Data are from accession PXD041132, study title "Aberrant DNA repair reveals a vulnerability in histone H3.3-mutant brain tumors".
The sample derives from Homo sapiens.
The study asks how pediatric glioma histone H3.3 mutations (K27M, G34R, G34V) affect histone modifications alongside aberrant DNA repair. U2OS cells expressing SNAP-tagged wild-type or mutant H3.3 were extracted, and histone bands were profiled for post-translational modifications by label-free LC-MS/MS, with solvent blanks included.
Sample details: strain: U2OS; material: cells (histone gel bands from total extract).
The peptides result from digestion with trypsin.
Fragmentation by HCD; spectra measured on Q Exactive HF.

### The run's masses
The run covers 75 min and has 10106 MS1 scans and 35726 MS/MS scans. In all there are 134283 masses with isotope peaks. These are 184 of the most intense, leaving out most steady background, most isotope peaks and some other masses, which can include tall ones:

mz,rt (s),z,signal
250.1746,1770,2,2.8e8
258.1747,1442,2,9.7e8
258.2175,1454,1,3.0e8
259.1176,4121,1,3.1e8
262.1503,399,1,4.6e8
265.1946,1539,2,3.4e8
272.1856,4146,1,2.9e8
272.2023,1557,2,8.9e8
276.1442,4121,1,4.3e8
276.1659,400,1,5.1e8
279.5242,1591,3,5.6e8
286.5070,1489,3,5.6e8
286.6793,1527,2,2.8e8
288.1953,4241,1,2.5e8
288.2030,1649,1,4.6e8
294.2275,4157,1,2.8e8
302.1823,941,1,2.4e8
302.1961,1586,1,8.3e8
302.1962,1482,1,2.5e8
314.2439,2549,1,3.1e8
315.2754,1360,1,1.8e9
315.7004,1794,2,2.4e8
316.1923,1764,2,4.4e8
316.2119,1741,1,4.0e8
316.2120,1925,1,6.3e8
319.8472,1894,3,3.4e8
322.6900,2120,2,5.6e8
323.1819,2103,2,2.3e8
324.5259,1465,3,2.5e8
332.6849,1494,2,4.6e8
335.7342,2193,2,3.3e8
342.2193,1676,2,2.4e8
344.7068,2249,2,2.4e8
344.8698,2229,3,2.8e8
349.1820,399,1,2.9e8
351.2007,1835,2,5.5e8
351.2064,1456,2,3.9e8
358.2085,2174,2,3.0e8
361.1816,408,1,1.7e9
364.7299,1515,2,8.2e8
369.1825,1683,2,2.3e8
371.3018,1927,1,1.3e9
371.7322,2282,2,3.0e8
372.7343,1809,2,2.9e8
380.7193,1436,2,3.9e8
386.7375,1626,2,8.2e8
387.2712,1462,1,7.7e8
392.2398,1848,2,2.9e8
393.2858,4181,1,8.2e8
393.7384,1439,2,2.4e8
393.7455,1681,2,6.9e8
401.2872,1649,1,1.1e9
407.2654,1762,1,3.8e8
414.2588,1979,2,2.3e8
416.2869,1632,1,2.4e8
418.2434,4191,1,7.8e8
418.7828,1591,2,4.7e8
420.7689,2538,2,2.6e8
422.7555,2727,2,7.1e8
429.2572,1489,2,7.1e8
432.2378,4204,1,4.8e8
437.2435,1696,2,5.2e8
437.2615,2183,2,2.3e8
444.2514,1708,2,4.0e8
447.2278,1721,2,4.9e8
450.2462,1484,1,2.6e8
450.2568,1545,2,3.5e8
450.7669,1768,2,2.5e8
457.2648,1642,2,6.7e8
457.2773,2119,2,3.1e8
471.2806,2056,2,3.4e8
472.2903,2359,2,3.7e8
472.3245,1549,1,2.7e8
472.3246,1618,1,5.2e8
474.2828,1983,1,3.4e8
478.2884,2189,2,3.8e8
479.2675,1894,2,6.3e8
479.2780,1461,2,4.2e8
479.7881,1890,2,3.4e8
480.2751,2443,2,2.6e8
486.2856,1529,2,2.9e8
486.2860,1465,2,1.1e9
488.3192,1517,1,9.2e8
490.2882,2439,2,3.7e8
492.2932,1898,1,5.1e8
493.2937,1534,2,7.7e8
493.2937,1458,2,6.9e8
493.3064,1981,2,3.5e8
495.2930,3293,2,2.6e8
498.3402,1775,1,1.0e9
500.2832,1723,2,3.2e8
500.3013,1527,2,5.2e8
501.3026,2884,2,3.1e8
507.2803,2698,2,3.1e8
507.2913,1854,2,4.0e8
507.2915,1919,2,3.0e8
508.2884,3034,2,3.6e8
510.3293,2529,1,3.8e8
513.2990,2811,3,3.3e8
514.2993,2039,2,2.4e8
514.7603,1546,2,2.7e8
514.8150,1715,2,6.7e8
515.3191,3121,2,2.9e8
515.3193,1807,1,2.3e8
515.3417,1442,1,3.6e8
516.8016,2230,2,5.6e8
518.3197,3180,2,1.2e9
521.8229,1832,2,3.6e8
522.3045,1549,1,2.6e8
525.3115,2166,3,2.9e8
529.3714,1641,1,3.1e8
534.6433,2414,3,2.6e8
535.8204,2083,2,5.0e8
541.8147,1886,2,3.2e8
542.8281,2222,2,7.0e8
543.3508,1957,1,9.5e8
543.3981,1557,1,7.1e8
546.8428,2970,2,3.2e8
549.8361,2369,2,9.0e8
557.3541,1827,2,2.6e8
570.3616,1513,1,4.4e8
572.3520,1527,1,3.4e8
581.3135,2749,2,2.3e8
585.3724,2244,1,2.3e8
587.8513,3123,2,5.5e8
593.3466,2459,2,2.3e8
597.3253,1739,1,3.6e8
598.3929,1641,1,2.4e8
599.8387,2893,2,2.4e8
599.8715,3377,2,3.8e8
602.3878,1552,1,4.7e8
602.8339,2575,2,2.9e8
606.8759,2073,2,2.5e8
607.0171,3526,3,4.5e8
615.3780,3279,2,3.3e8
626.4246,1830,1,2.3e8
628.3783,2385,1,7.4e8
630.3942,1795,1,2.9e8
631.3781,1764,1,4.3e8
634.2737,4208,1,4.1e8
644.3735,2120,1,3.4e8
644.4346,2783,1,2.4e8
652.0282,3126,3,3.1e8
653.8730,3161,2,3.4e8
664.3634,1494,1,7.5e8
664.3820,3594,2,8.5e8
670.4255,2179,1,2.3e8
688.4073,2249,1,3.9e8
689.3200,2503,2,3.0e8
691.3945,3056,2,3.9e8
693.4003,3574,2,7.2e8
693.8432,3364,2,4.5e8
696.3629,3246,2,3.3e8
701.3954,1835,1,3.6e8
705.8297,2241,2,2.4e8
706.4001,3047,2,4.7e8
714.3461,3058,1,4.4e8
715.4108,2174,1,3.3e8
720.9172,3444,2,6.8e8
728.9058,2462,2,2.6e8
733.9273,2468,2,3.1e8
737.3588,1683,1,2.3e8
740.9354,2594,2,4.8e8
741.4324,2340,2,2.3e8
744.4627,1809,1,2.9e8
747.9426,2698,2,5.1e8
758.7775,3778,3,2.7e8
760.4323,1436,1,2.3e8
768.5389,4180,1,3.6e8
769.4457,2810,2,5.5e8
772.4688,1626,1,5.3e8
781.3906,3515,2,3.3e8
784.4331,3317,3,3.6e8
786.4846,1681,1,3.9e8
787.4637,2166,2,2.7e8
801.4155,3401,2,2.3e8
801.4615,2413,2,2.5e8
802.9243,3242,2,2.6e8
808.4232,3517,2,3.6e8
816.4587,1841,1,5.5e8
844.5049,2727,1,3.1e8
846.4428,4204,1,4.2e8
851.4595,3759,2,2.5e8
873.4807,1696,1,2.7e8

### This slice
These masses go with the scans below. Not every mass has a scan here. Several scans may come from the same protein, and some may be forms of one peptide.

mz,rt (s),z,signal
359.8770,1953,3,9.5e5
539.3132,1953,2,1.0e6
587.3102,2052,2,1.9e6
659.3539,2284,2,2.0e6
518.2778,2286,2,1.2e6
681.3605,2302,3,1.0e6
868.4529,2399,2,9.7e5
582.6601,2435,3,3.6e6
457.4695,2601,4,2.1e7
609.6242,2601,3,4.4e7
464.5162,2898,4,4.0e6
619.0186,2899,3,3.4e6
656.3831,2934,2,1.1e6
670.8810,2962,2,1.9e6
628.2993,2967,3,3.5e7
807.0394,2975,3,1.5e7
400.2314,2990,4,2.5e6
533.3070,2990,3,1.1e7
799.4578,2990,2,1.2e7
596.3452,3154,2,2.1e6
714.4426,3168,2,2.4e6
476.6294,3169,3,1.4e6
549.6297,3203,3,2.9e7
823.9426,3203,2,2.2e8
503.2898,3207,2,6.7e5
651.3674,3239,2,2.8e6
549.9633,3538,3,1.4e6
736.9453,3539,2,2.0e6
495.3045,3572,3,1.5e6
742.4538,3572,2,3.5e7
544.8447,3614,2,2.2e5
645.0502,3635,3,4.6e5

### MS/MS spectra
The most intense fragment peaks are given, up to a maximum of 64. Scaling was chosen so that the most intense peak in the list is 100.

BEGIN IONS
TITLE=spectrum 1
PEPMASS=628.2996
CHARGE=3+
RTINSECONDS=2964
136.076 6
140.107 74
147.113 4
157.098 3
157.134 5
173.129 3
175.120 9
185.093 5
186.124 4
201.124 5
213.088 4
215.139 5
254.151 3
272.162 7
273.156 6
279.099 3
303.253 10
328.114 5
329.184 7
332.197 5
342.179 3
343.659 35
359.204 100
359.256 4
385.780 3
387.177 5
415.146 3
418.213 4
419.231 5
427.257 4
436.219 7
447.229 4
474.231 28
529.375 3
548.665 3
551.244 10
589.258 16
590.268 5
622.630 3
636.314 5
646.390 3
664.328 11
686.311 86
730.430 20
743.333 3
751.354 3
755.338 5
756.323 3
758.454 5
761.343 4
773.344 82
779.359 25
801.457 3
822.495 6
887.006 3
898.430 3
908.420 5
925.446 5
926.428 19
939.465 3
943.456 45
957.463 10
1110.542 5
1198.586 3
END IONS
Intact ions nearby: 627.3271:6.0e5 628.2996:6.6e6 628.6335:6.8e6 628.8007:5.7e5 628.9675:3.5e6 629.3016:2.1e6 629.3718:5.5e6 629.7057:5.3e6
Top hit: SGKYDLDFK(prop)SPDDPSR
Certainty: 90%
Fragment annotation:
359.204 y3
686.311 y6
773.344 y7
343.659 y6 2+
474.231 y4
779.359 b7
926.428 b8
589.258 y5
664.328 b6
957.463 y8
551.244 b5
175.120 y1
436.219 b4
272.162 internal K(prop)S
136.076 imm. Y
273.156 b3
387.177 y7 2+
328.114 internal PDD
908.420 b8-H2O
419.231 internal FK(prop)S
1110.542 b9
755.338 y7-H2O
185.093 internal SP
332.197 internal FK(prop)
186.124 internal GK
761.343 b7-H2O
418.213 b4-H2O
213.088 internal PD
898.430 y15 2+
342.179 y3-NH3
279.099 internal YD
756.323 y7-NH3
622.630 parent-NH3 3+
254.151 internal K(prop)S-H2O
415.146 internal SPDD
157.098 internal SP-CO

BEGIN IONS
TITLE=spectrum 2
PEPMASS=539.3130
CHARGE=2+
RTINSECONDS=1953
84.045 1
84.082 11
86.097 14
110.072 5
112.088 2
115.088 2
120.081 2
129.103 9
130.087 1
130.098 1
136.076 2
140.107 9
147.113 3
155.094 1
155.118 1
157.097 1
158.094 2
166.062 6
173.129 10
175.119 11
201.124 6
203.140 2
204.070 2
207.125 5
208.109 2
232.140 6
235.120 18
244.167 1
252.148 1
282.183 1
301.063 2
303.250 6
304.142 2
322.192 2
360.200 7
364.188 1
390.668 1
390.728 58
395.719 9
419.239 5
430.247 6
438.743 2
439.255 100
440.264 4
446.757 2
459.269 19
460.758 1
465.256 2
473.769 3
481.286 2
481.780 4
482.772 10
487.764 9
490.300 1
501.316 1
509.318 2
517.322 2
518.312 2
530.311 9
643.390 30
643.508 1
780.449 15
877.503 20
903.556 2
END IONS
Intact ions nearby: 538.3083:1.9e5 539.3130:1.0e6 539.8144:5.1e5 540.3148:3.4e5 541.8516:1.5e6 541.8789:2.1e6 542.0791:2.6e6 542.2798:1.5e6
Top hit: LSPHK(prop)VQGR
Certainty: 90%
Fragment annotation:
439.255 y7 2+
390.728 y6 2+
643.390 y5
877.503 y7
459.269 y4
235.120 internal PH
780.449 y6
86.097 imm. L/I
175.119 y1
482.772 y8 2+
173.129 a2
530.311 parent-H2O 2+
360.200 y3
201.124 b2
232.140 y2
110.072 imm. H
419.239 internal PHK(prop)
207.125 internal PH-CO
473.769 y8-H2O 2+
112.088 imm. R-NH3
158.094 y1-NH3
518.312 internal PHK(prop)V
84.045 imm. Q-NH3

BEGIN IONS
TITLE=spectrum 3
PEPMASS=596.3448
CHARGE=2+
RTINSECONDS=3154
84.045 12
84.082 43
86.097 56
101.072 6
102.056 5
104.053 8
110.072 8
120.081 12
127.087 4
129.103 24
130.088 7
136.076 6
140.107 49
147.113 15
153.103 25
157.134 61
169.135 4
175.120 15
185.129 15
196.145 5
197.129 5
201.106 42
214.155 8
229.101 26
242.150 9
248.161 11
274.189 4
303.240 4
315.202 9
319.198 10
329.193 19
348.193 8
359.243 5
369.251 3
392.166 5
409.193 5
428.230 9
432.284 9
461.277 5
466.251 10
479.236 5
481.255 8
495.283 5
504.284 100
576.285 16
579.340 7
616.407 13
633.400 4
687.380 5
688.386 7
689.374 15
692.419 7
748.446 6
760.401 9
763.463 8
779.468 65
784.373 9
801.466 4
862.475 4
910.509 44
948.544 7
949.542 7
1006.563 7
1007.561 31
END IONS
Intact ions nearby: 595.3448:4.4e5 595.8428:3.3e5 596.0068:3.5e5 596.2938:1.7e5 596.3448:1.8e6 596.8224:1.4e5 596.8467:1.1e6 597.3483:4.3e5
Top hit: K(prop)GWALLHPGR via the M+1 peak
Certainty: 75%
Fragment annotation:
157.134 a1
86.097 imm. L/I
1007.561 y9 M+1
329.193 y3
175.120 y1
466.251 y4
242.150 b2
428.230 b3
763.463 y7
214.155 a2
110.072 imm. H
481.255 b4-H2O
692.419 y6
949.542 y8
579.340 y5
1006.563 y9

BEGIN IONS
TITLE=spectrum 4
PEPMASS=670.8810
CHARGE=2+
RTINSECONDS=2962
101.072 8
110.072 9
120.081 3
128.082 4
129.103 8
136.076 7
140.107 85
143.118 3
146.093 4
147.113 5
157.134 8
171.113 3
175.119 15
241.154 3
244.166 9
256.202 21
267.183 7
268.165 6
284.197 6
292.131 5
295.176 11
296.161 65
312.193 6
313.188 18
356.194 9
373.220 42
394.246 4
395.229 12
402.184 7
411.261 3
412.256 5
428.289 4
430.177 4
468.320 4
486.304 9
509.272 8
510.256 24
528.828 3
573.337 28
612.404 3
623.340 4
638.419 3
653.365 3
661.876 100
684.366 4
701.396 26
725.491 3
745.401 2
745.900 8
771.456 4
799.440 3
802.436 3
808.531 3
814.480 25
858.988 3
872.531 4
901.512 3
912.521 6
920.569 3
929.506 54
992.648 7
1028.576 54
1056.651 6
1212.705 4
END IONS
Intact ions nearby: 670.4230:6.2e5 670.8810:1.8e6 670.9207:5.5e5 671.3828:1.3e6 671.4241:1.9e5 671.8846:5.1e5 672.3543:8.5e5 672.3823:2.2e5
Top hit: QK(prop)VDLQSLPTR
Certainty: 90%
Fragment annotation:
661.876 parent-H2O 2+
296.161 b2-NH3
929.506 y8
1028.576 y9
373.220 y3
573.337 y5
701.396 y6
814.480 y7
510.256 b4-NH3
256.202 internal K(prop)V-CO
313.188 b2
175.119 y1
395.229 b3-NH3
295.176 b2-H2O
356.194 y3-NH3
486.304 y4
509.272 b4-H2O
101.072 a1
284.197 internal K(prop)V
312.193 internal LPT
412.256 b3
394.246 b3-H2O
623.340 b5-NH3
684.366 y6-NH3
1212.705 y10

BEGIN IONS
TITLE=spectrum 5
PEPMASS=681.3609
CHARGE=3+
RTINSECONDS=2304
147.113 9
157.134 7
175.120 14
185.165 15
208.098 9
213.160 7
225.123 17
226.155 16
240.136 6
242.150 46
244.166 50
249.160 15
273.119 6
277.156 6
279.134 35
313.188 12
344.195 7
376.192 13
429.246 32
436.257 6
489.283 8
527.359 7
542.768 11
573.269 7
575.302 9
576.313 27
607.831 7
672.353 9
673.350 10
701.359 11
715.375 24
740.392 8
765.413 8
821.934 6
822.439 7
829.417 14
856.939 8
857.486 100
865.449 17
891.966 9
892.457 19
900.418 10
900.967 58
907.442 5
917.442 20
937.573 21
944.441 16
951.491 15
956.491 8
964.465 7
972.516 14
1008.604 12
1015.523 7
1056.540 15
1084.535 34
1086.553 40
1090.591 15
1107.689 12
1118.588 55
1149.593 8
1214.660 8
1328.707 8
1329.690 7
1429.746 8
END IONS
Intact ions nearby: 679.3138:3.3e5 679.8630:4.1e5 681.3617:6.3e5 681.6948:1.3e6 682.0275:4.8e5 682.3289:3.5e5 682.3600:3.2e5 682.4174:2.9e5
Top hit: LQASNVTNKNDPK(prop)SINSR
Certainty: 90%
Fragment annotation:
857.486 y7
900.967 y16 2+
242.150 b2
1086.553 y9
429.246 y7 2+
576.313 y5
715.375 y12 2+
892.457 y16-NH3 2+
865.449 y15 2+
225.123 b2-NH3
972.516 y8
175.120 y1
376.192 y3
313.188 b3
891.966 y16-H2O 2+
956.491 y17-NH3 2+
489.283 y4
1214.660 y10
856.939 y15-NH3 2+
1328.707 y11
1429.746 y12
607.831 y10 2+
822.439 y14 2+ M+1
344.195 internal TNK
273.119 internal ASN
821.934 y14 2+

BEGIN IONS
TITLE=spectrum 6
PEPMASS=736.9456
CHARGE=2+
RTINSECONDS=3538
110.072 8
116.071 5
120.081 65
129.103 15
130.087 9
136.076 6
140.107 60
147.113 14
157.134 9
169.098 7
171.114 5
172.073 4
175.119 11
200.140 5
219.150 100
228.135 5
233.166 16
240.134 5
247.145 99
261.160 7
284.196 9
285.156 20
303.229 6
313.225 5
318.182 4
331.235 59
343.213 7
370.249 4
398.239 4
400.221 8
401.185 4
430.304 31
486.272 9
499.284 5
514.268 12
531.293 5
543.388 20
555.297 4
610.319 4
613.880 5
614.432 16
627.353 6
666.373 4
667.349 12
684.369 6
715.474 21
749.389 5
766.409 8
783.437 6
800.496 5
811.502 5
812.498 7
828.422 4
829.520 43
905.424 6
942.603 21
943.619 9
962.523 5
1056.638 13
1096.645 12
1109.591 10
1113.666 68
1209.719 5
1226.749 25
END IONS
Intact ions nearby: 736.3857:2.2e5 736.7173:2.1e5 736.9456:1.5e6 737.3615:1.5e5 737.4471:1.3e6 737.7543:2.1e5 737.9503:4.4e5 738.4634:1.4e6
Top hit: VFIGNLNTALVK(prop)K
Certainty: 90%
Fragment annotation:
219.150 a2
247.145 b2
1113.666 y10
120.081 imm. F
331.235 y2
829.520 y7
430.304 y3
1226.749 y11
942.603 y8
715.474 y6
285.156 internal IGN
543.388 y4
614.432 y5
233.166 internal FI-CO
129.103 y1-H2O
147.113 y1
1056.638 y9
514.268 b5-NH3
1096.645 y10-NH3
284.196 internal VK(prop)
130.087 y1-NH3
400.221 internal LNTA
261.160 internal FI
812.498 y7-NH3
627.353 b6-NH3
228.135 internal NL
313.225 y2-H2O
200.140 internal NL-CO
171.114 internal IG
531.293 b5
613.880 y11 2+
1209.719 y11-NH3
811.502 y7-H2O
318.182 internal FIG
398.239 internal IGNL
172.073 internal GN

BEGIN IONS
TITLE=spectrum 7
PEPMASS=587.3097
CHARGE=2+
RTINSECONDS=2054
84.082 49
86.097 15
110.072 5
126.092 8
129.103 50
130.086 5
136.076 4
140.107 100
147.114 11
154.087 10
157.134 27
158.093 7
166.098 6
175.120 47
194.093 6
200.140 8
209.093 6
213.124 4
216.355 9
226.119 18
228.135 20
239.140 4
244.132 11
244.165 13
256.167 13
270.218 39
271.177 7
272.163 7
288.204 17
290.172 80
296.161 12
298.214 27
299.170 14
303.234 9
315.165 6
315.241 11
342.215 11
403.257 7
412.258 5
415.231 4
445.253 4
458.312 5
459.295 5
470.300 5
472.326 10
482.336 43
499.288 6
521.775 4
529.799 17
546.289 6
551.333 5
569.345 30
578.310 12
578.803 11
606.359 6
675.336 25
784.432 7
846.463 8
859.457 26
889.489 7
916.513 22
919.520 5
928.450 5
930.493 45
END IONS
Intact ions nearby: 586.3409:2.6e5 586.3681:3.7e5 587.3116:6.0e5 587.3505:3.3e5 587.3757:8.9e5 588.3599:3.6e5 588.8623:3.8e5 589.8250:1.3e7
Top hit: DKAK(prop)EEELR
Certainty: 90%
Fragment annotation:
84.082 imm. K-NH3
175.120 y1
930.493 y7
859.457 y6
675.336 y5
226.119 b2-H2O
529.799 y8 2+
288.204 y2
86.097 imm. L/I
578.310 parent-H2O 2+
578.803 parent-NH3 2+
244.132 b2
158.093 y1-NH3
271.177 y2-NH3
546.289 y4
315.165 b3
499.288 b4

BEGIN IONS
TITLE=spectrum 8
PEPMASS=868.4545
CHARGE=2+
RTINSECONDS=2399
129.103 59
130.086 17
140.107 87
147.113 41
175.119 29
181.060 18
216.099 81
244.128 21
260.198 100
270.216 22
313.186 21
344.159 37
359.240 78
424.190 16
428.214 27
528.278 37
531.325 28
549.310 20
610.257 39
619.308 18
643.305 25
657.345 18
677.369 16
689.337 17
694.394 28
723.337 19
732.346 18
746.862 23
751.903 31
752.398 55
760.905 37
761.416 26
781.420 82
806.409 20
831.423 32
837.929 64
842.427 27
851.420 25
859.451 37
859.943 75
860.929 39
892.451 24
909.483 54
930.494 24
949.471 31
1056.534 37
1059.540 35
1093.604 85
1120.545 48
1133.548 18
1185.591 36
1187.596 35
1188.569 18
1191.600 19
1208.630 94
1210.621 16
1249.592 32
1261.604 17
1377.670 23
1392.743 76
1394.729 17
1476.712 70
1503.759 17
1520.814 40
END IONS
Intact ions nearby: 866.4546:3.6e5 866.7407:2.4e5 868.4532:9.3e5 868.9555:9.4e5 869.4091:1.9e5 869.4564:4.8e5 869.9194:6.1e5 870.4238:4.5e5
Top hit: K(prop)LNHQEVVEEDK(prop)R
Certainty: 65%
Fragment annotation:
359.240 y2
859.943 parent-NH3 2+
859.451 parent-H2O 2+
1059.540 y8
1187.596 y9
831.423 y6
175.119 y1
930.494 y7
1377.670 b11
270.216 a2
549.310 b4
806.409 b6
732.346 y5
689.337 b11 2+
677.369 b5

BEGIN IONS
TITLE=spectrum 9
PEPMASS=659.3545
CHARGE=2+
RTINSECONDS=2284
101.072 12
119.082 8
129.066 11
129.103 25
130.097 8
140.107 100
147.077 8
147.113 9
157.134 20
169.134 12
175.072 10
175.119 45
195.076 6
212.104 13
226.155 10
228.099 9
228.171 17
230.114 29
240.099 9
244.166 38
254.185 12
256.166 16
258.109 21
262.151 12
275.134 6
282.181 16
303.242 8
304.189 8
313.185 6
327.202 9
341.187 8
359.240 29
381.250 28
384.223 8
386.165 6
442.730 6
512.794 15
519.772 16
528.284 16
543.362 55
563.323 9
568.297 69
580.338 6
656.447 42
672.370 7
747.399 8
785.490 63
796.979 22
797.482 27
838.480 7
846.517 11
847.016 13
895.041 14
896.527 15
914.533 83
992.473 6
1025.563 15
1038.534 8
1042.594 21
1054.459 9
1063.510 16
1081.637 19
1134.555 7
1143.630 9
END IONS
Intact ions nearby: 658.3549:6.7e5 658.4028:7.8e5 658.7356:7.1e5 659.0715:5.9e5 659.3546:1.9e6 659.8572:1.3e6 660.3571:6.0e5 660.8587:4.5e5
Top hit: SSTQEEIK(prop)K(prop)R
Certainty: 90%
Fragment annotation:
914.533 y6
785.490 y5
543.362 y3
175.119 y1
656.447 y4
359.240 y2
1042.594 y7
258.109 b3-H2O
512.794 y7-H2O 2+
1025.563 y7-NH3
896.527 y6-H2O
101.072 imm. Q
175.072 b2
1143.630 y8
563.323 y8-H2O 2+
147.077 a2
386.165 b4-H2O

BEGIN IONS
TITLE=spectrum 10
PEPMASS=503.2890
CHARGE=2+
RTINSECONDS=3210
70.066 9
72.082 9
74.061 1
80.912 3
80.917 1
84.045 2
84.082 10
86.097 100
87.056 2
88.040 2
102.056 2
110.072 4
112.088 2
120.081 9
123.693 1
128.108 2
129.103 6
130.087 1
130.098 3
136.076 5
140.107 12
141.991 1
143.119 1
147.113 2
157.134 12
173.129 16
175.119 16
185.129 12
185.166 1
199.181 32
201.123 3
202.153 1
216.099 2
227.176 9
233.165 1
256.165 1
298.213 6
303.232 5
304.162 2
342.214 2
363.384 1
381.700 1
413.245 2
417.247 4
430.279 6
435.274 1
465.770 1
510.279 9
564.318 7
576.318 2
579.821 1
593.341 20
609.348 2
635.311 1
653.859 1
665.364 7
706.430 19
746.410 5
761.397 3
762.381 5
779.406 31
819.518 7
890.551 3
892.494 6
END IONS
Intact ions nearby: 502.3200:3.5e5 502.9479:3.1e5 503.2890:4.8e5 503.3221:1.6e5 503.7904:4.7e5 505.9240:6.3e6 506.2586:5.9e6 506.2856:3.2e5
Top hit: LLNTFLER
Certainty: 99%
Fragment annotation:
86.097 imm. L/I
199.181 a2
779.406 y6
175.119 y1
120.081 imm. F
227.176 b2
665.364 y5
564.318 y4
892.494 y7
762.381 y6-NH3
417.247 y3
761.397 y6-H2O
87.056 imm. N
304.162 y2
84.045 imm. E-H2O
102.056 imm. E
216.099 internal NT
112.088 imm. R-NH3
74.061 imm. T

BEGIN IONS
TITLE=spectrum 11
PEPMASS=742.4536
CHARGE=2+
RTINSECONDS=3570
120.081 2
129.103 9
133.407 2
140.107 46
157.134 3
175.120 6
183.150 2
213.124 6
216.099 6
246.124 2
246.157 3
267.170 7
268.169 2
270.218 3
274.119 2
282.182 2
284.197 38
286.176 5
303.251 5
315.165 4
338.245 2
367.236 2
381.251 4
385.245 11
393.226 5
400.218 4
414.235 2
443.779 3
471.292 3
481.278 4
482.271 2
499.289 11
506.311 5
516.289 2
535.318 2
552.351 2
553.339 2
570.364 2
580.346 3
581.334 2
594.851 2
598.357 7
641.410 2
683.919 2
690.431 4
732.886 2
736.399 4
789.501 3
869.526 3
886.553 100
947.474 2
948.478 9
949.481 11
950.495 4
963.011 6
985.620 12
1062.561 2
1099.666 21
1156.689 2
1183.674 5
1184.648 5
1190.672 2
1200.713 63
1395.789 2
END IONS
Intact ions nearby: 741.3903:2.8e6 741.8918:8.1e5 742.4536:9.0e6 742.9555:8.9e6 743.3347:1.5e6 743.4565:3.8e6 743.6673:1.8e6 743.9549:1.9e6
Top hit: VK(prop)TNVPVK(prop)LFAR
Certainty: 90%
Fragment annotation:
886.553 y7
1200.713 y10
284.197 b2
1099.666 y9
985.620 y8
499.289 b4
385.245 b3
598.357 b5
267.170 b2-NH3
216.099 internal TN
175.120 y1
393.226 y3
506.311 y4
286.176 internal K(prop)T
381.251 internal PVK(prop)
481.278 b4-H2O
690.431 y5
315.165 internal TNV
400.218 internal K(prop)TN
580.346 b5-H2O
443.779 y7 2+
471.292 a4
869.526 y7-NH3
246.157 y2
789.501 y6
120.081 imm. F
367.236 b3-H2O
570.364 a5
683.919 y11-H2O 2+
581.334 b5-NH3

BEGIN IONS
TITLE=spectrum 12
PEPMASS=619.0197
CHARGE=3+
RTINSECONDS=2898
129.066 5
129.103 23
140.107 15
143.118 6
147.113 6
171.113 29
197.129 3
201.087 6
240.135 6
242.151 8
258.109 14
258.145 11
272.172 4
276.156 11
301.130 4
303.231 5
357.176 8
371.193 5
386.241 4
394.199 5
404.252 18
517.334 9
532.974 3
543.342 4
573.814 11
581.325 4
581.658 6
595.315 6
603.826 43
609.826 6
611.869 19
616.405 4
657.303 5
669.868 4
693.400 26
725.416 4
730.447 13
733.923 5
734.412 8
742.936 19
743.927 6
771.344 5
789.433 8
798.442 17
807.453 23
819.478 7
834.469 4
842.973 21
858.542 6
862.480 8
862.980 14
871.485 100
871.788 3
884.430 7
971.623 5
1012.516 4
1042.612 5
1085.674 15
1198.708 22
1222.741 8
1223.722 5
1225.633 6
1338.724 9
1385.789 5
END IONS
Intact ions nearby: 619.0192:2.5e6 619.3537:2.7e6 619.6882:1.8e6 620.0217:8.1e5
Top hit: IGAEVYHNLKNVIKEK
Certainty: 99%
Fragment annotation:
871.485 y15 2+
171.113 b2
693.400 y11 2+
129.103 y1-H2O
807.453 y13 2+
842.973 y14 2+
742.936 y12 2+
611.869 y10 2+
404.252 y3
1085.674 y9
862.980 y15-NH3 2+
258.109 internal GAE
730.447 y6
258.145 y2-H2O
276.156 y2
1338.724 b12
517.334 y4
357.176 internal GAEV
242.151 b3
862.480 y15-H2O 2+
1222.741 y10
884.430 b8
858.542 y7
201.087 internal AE
147.113 y1
581.658 y15 3+ M+1
143.118 a2
371.193 b4
971.623 y8
129.066 internal GA
1385.789 y11
733.923 y12-H2O 2+
669.868 b12 2+
581.325 y15 3+
301.130 internal YH
386.241 y3-H2O
616.405 y5
543.342 y9 2+
834.469 y14-NH3 2+

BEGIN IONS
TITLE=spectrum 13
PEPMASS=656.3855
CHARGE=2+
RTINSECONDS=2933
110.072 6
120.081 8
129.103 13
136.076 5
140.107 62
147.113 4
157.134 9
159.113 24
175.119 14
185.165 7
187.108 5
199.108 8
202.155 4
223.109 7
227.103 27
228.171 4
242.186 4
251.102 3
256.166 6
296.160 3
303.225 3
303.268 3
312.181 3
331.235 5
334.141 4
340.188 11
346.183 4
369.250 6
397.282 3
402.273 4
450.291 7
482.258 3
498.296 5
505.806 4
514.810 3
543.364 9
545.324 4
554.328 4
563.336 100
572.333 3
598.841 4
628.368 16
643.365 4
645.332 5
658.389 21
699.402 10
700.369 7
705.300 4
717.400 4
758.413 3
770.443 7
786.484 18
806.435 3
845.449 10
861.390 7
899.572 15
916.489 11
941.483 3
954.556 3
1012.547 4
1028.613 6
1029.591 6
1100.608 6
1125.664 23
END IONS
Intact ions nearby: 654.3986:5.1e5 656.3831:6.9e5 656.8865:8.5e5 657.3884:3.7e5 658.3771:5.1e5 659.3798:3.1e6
Top hit: SVPELKDALK(prop)R
Certainty: 80%
Fragment annotation:
563.336 y9 2+
227.103 internal PE
159.113 a2
1125.664 y9
658.389 y5
786.484 y6
899.572 y7
175.119 y1
340.188 internal PEL
543.364 y4
199.108 internal PE-CO
450.291 y7 2+
1028.613 y8
369.250 internal ALK(prop)
256.166 a3
187.108 b2
505.806 y8-H2O 2+
554.328 y9-H2O 2+
242.186 internal LK
514.810 y8 2+

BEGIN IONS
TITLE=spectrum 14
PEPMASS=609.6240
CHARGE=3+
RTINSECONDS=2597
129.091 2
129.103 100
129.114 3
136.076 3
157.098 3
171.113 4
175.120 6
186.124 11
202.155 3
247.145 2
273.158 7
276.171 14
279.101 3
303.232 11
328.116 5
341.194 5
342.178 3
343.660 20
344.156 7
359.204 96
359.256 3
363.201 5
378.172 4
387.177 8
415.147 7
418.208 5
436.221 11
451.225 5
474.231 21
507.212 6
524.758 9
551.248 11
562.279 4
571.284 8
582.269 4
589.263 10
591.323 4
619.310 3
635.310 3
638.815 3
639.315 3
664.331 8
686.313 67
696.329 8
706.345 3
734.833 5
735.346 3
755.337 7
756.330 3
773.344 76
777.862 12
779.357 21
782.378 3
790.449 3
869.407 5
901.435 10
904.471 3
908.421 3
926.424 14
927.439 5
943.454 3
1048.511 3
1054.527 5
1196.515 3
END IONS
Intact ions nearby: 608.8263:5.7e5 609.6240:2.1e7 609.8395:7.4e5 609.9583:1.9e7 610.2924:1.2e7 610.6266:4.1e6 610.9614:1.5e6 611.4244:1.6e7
Relative to scan 1, this peptide measures about 56.03 Da lighter. Recurring here: scan 1's y1, y3, y4, y5, y6, y6 2+, y7 and y7 2+. Shifted by that mass: scan 1's b9 to 1054.527, y8 to 901.435.
Top hit: SGKYDLDFKSPDDPSR
Certainty: 99%
Fragment annotation:
359.204 y3
773.344 y7
686.313 y6
474.231 y4
779.357 b7
343.660 y6 2+
276.171 internal FK
926.424 b8
777.862 y13 2+
551.248 b5
436.221 b4
186.124 internal GK
589.263 y5
901.435 y8
524.758 y9 2+
571.284 b10 2+
664.331 b6
387.177 y7 2+
696.329 y12 2+
755.337 y7-H2O
273.158 b3
415.147 internal SPDD
507.212 internal YDLD
175.120 y1
1054.527 b9
341.194 y3-H2O
418.208 b4-H2O
328.116 internal PDD
734.833 b13 2+
451.225 y8 2+
363.201 internal FKS
562.279 b10-H2O 2+
378.172 y7-H2O 2+
582.269 y10 2+
639.315 y11 2+ M+1
129.114 imm. R
638.815 y11 2+
279.101 internal YD
908.421 b8-H2O
342.178 y3-NH3
1048.511 y9
136.076 imm. Y

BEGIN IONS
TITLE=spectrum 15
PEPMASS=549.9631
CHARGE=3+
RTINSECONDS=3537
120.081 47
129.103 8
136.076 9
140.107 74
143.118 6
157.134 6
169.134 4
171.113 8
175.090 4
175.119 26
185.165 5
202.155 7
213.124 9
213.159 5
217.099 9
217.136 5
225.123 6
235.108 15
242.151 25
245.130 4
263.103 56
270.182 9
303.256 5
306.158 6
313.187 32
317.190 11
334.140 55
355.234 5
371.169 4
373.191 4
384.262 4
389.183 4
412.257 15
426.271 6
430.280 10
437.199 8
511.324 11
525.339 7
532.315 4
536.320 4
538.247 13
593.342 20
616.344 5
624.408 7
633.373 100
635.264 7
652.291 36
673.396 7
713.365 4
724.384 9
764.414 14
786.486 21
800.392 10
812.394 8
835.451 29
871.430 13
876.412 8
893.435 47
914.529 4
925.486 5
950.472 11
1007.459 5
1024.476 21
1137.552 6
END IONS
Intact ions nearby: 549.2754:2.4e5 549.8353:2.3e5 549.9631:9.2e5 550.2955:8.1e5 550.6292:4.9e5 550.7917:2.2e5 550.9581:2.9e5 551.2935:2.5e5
Top hit: GK(prop)AVVLMGK(prop)NTMMR
Certainty: 90%
Fragment annotation:
893.435 y7
652.291 y5
313.187 b3
175.119 y1
242.151 b2
1024.476 y8
412.257 b4
538.247 y4
511.324 b5
270.182 internal AVV
437.199 y3
876.412 y7-NH3
624.408 b6
635.264 y5-NH3
1137.552 y9
306.158 y2
225.123 b2-NH3
355.234 internal K(prop)AV
373.191 internal MGK(prop)
384.262 a4

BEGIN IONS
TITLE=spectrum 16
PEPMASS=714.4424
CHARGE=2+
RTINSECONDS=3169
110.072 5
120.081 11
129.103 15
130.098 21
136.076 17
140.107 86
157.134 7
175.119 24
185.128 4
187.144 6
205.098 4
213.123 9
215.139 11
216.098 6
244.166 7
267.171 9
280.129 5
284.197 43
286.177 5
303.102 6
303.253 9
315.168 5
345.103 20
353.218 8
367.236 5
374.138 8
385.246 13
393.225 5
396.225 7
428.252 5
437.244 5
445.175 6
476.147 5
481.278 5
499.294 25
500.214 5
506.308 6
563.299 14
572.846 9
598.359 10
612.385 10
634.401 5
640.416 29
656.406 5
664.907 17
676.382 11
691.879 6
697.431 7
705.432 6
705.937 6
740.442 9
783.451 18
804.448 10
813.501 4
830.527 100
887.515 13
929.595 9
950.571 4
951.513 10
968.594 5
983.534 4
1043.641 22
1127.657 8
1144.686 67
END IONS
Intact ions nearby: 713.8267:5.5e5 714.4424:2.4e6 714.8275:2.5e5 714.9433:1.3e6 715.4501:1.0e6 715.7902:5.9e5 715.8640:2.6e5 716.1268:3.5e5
Compared with scan 11, the neutral mass is about 56.02 Da lighter. Recurring here: scan 11's b2, b3, b5, y1, y3 and y4. Moved by the same mass: that scan's y5 to 634.401, y7 to 830.527, y8 to 929.595, y9 to 1043.641, y10 to 1144.686.
Top hit: VK(prop)TNVPVKLFAR
Certainty: 90%
Fragment annotation:
830.527 y7
1144.686 y10
284.197 b2
175.119 y1
1043.641 y9
664.907 y11 2+
385.246 b3
120.081 imm. F
598.359 b5
267.171 b2-NH3
929.595 y8
572.846 y10 2+
1127.657 y10-NH3
705.937 parent-H2O 2+ M+1
506.308 y4
216.098 internal TN
705.432 parent-H2O 2+
393.225 y3
286.177 internal K(prop)T
481.278 b4-H2O
634.401 y5
315.168 internal TNV
813.501 y7-NH3

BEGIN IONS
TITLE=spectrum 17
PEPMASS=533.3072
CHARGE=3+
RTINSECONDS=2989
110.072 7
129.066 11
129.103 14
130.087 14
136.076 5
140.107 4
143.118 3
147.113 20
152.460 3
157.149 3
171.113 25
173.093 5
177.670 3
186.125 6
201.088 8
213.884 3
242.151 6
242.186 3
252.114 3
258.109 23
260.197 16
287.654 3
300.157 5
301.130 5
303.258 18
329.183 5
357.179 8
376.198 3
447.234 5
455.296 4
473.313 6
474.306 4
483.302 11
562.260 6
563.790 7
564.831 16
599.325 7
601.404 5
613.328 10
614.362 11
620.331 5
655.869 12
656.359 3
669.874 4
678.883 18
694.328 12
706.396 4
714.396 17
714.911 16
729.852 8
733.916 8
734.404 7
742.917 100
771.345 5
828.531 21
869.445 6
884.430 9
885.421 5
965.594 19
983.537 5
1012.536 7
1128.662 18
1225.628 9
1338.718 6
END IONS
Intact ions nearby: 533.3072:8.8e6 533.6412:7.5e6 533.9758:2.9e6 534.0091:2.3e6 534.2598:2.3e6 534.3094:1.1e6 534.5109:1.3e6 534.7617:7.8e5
Compared with scan 12, this peptide measures about 257.14 Da lighter. The peaks in common include that scan's b2, b3, b8, b12 and y1. Shifted by that mass: that scan's y4 to 260.197 (y2 here), y6 to 473.313 (y4 here), y7 to 601.404 (y5 here), y9 to 828.531 (y7 here), y10 to 965.594 (y8 here).
Top hit: IGAEVYHNLKNVIK
Certainty: 99%
Fragment annotation:
742.917 y13 2+
171.113 b2
258.109 internal GAE
828.531 y7
147.113 y1
965.594 y8
1128.662 y9
678.883 y11 2+
260.197 y2
564.831 y9 2+
129.103 y1-H2O
130.087 y1-NH3
614.362 y10 2+
483.302 y8 2+
129.066 internal GA
884.430 b8
201.088 internal AE
357.179 internal GAEV
733.916 y13-H2O 2+
734.404 y13-NH3 2+
110.072 imm. H
473.313 y4
242.151 b3
1338.718 b12
136.076 imm. Y
601.404 y5
620.331 b11 2+
173.093 internal AE-CO
301.130 internal YH
300.157 internal AEV
455.296 y4-H2O
143.118 a2
242.186 y2-H2O

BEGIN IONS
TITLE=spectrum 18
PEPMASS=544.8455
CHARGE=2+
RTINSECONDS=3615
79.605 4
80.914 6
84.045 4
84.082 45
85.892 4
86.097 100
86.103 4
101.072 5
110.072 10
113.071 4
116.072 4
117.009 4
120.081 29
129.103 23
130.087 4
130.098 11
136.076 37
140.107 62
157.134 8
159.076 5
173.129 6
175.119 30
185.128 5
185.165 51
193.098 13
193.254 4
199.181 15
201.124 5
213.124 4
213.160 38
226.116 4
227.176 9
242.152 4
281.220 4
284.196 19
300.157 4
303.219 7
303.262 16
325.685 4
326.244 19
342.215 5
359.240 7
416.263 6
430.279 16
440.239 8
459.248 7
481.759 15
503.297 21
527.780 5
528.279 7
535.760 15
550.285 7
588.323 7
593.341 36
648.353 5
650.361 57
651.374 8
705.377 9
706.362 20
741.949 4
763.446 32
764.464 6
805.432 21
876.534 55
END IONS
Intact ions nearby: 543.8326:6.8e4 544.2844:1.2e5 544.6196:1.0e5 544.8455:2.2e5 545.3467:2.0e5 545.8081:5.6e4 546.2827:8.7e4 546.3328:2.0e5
Top hit: LVLLFSGK(prop)R
Certainty: 90%
Fragment annotation:
86.097 imm. L/I
650.361 y5
876.534 y7
185.165 a2
213.160 b2
763.446 y6
175.119 y1
120.081 imm. F
503.297 y4
326.244 b3
199.181 internal LL-CO
227.176 internal LL
359.240 y2
416.263 y3
342.215 y2-NH3
325.685 y5 2+
242.152 internal GK(prop)

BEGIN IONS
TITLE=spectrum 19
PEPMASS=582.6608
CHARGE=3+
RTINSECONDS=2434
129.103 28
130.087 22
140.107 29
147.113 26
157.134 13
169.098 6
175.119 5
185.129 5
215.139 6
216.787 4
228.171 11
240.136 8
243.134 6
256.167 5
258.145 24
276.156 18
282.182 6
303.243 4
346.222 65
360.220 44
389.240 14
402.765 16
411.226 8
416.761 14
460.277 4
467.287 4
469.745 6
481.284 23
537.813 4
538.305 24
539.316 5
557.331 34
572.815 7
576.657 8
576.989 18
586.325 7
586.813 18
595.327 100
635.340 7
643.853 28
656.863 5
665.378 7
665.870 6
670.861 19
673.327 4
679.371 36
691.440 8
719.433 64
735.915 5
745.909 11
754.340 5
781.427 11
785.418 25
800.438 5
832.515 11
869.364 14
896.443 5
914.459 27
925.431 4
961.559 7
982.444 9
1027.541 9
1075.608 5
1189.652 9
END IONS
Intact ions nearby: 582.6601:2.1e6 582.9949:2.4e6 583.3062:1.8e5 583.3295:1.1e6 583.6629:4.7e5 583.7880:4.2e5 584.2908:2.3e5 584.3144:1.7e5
Top hit: K(prop)AIRGHLENNPALEK
Certainty: 55%
Lower-ranked matches: (prop)-KAIRGHLENNPALEK [35%]
The peaks do not settle the modification site.
Fragment annotation (best match):
595.327 b10 2+
719.433 b6
360.220 b6 2+
679.371 b12 2+
557.331 y5
643.853 b11 2+
129.103 y1-H2O
914.459 y8
147.113 y1
785.418 y7
538.305 b9 2+
258.145 y2-H2O
481.284 b8 2+
130.087 y1-NH3
670.861 b12-NH3 2+
576.989 parent-NH3 3+
586.813 b10-NH3 2+
276.156 y2
416.761 b7 2+
389.240 y3
157.134 a1
781.427 y14 2+
832.515 b7
228.171 a2
745.909 y13 2+
1189.652 b10
1027.541 y9
576.657 parent-H2O 3+
411.226 internal PALE
691.440 a6
635.340 b11-NH3 2+
586.325 b10-H2O 2+
961.559 b8
169.098 internal PA
243.134 internal LE
282.182 internal PAL
215.139 internal LE-CO
256.167 b2
735.915 b13 2+
800.438 b14 2+
896.443 y8-H2O
1075.608 b9
185.129 b3 2+
539.316 y5-H2O
460.277 y4

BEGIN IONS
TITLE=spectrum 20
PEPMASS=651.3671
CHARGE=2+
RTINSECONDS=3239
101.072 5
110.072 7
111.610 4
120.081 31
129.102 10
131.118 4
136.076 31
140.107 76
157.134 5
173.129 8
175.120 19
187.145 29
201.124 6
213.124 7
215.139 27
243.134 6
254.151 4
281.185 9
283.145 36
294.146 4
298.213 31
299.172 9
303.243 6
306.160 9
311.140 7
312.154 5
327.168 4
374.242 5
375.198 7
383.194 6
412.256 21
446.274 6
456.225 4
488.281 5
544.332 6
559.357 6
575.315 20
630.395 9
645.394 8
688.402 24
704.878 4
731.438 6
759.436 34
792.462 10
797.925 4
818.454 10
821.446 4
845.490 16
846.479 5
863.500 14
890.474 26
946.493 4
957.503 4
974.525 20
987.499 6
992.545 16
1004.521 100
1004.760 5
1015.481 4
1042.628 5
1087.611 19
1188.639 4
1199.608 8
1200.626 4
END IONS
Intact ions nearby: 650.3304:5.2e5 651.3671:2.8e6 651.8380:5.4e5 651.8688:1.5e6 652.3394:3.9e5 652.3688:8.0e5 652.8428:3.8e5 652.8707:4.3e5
Top hit: LK(prop)NMALSIAER
Certainty: 90%
Fragment annotation:
1004.521 y9
759.436 y7
298.213 b2
890.474 y8
688.402 y6
412.256 b3
575.315 y5
175.120 y1
281.185 b2-NH3
375.198 y3
987.499 y9-NH3
488.281 y4
1188.639 y10

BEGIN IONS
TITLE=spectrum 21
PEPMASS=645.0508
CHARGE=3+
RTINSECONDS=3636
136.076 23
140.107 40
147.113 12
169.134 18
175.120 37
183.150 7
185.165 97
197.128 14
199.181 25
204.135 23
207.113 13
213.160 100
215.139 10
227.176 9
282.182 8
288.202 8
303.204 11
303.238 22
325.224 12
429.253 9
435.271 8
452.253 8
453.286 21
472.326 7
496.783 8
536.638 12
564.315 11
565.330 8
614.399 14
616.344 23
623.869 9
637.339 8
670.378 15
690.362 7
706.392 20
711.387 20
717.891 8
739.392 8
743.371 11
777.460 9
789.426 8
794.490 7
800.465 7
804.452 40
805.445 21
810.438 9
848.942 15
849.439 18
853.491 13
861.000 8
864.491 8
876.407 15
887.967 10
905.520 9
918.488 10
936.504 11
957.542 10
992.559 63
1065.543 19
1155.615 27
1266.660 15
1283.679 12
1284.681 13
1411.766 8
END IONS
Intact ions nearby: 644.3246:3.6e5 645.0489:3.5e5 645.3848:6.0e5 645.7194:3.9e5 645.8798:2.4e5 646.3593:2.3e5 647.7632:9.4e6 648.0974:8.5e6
Top hit: VLIPVKQYPK(prop)FNFVGK
Certainty: 85%
Fragment annotation:
213.160 b2
185.165 a2
992.559 y8
804.452 y13 2+
1155.615 y9
199.181 internal LI-CO
616.344 internal PVKQY
204.135 y2
136.076 imm. Y
453.286 internal PVKQ
711.387 y6
706.392 y11 2+
169.134 internal PV-CO
1266.660 y10-NH3
197.128 internal PV
1284.681 y10 M+1
147.113 y1
1283.679 y10
325.224 internal PVK
536.638 y13 3+
303.204 y3
564.315 y5
227.176 internal LI
429.253 internal PK(prop)F
282.182 internal PK(prop)
496.783 y8 2+
861.000 y14 2+
1411.766 y11
789.426 internal PK(prop)FNFV
690.362 internal PK(prop)FNF

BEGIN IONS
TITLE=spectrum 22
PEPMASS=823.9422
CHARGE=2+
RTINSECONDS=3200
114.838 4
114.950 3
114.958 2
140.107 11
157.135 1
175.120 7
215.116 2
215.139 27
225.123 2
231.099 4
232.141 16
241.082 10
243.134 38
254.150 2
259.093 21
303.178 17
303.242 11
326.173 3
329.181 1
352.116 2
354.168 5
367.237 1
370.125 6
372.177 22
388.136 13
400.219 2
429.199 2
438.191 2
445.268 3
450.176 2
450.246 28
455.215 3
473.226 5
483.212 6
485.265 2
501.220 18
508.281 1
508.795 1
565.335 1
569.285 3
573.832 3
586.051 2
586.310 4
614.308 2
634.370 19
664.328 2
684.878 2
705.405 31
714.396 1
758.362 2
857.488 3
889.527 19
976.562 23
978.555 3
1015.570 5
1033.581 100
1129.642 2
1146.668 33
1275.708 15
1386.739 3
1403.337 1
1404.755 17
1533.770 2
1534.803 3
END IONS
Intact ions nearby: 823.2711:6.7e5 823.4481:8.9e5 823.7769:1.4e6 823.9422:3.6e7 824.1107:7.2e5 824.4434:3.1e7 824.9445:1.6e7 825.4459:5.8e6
Top hit: IEEELGSK(prop)AK(prop)FAGR
Certainty: 90%
Fragment annotation:
1033.581 y9
243.134 b2
1146.668 y10
705.405 y6
450.246 y4
215.139 a2
976.562 y8
372.177 b3
259.093 internal EE
634.370 y5
889.527 y7
501.220 b4
1404.755 y12
303.178 y3
232.141 y2
1275.708 y11
388.136 internal EEE
241.082 internal EE-H2O
175.120 y1
483.212 b4-H2O
370.125 internal EEE-H2O
1015.570 y9-H2O
354.168 b3-H2O
473.226 a4
586.310 a5
231.099 internal EE-CO
445.268 y7 2+
573.832 y10 2+
1386.739 y12-H2O
225.123 b2-H2O
614.308 b5
1129.642 y10-NH3
429.199 internal EELG
400.219 internal GSK(prop)A
758.362 b7
215.116 y2-NH3
329.181 internal GSK(prop)

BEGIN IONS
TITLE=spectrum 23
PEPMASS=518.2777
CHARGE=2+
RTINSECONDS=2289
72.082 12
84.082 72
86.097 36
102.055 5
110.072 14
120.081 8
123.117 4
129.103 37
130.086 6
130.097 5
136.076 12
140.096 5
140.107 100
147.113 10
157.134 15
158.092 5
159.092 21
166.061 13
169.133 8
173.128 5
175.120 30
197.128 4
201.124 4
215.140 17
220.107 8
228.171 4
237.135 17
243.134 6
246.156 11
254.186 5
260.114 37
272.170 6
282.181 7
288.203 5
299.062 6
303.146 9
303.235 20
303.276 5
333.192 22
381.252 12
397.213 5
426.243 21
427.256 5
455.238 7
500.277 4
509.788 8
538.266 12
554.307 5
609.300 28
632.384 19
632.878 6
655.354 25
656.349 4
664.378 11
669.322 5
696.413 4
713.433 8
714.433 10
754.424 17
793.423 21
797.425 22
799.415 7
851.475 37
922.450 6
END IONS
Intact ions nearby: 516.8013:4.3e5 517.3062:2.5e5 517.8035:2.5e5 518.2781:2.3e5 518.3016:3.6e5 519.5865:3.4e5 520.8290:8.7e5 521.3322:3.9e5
Top hit: LEK(prop)AYEAR
Certainty: 90%
Fragment annotation:
86.097 imm. L/I
175.120 y1
609.300 y5
793.423 y6
215.140 a2
538.266 y4
136.076 imm. Y
246.156 y2
243.134 b2
922.450 y7
427.256 b3
158.092 y1-NH3
397.213 y6 2+
102.055 imm. E

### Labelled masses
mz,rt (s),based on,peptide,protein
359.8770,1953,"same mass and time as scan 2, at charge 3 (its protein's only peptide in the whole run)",LSPHK(prop)VQGR,IMUP (rests on one peptide)
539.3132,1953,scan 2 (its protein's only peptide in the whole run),LSPHK(prop)VQGR,IMUP (rests on one peptide)
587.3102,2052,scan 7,DKAK(prop)EEELR,KHDRBS1 (or a close relative)
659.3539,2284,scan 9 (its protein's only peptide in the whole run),SSTQEEIK(prop)K(prop)R,CFL2 (rests on one peptide)
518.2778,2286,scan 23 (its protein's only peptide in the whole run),LEK(prop)AYEAR,RECQL (rests on one peptide)
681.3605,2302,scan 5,LQASNVTNKNDPK(prop)SINSR,RALY
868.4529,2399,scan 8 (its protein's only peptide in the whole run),K(prop)LNHQEVVEEDK(prop)R (uncertain),"SYF2, if the peptide is right (rests on one peptide)"
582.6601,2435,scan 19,K(prop)AIRGHLENNPALEK (site uncertain),RPLP0 (or a close relative)
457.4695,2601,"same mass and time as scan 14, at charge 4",SGKYDLDFKSPDDPSR,ENO1
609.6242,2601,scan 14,SGKYDLDFKSPDDPSR,ENO1
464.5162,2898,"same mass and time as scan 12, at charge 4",IGAEVYHNLKNVIKEK,ENO1
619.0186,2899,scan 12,IGAEVYHNLKNVIKEK,ENO1
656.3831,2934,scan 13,SVPELKDALK(prop)R (uncertain),"USP14, if the peptide is right"
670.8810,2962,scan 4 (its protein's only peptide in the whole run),QK(prop)VDLQSLPTR,DPY30 (rests on one peptide)
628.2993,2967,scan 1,SGKYDLDFK(prop)SPDDPSR,ENO1
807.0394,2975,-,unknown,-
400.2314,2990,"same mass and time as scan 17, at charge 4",IGAEVYHNLKNVIK,ENO1
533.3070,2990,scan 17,IGAEVYHNLKNVIK,ENO1
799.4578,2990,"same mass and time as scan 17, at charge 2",IGAEVYHNLKNVIK,ENO1
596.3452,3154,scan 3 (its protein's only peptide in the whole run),K(prop)GWALLHPGR via the M+1 peak (uncertain),"PLOD3, if the peptide is right (rests on one peptide)"
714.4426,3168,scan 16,VK(prop)TNVPVKLFAR,RALY
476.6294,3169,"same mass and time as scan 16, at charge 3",VK(prop)TNVPVKLFAR,RALY
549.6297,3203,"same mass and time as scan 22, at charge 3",IEEELGSK(prop)AK(prop)FAGR,ENO1
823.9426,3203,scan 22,IEEELGSK(prop)AK(prop)FAGR,ENO1
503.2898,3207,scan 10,LLNTFLER,DYNC1H1
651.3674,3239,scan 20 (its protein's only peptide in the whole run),LK(prop)NMALSIAER,NUP93 (rests on one peptide)
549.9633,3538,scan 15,GK(prop)AVVLMGK(prop)NTMMR,RPLP0
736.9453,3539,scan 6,VFIGNLNTALVK(prop)K,RALY (or a close relative)
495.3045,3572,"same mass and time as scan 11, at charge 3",VK(prop)TNVPVK(prop)LFAR,RALY
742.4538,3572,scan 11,VK(prop)TNVPVK(prop)LFAR,RALY
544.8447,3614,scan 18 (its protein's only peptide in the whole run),LVLLFSGK(prop)R,PMVK (rests on one peptide)
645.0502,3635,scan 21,VLIPVKQYPK(prop)FNFVGK,KHDRBS1 (or a close relative)

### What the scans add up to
- Scans 1, 12, 14, 17 and 22: 4 peptides of Alpha-enolase (ENO1, P06733). These scans cover residues 184-199, 254-269 and 413-426 of its 434 residues.
- Scans 5, 6, 11 and 16: 3 peptides of RNA-binding protein Raly (RALY, Q9UKM9). These scans cover residues 5-35 and 158-169 of its 306 residues. 1 of the peptides could also come from a close relative.
- Scans 7 and 21: 2 peptides of KH domain-containing, RNA-binding, signal transduction-associated protein 1 (KHDRBS1, Q07666). These scans cover residues 160-175 and 205-213 of its 443 residues. Each could also come from a close relative.
- Scans 15 and 19: 2 peptides of Large ribosomal subunit protein uL10 (RPLP0, P05388). These scans cover residues 49-77 of its 317 residues. 1 of the peptides could also come from a close relative.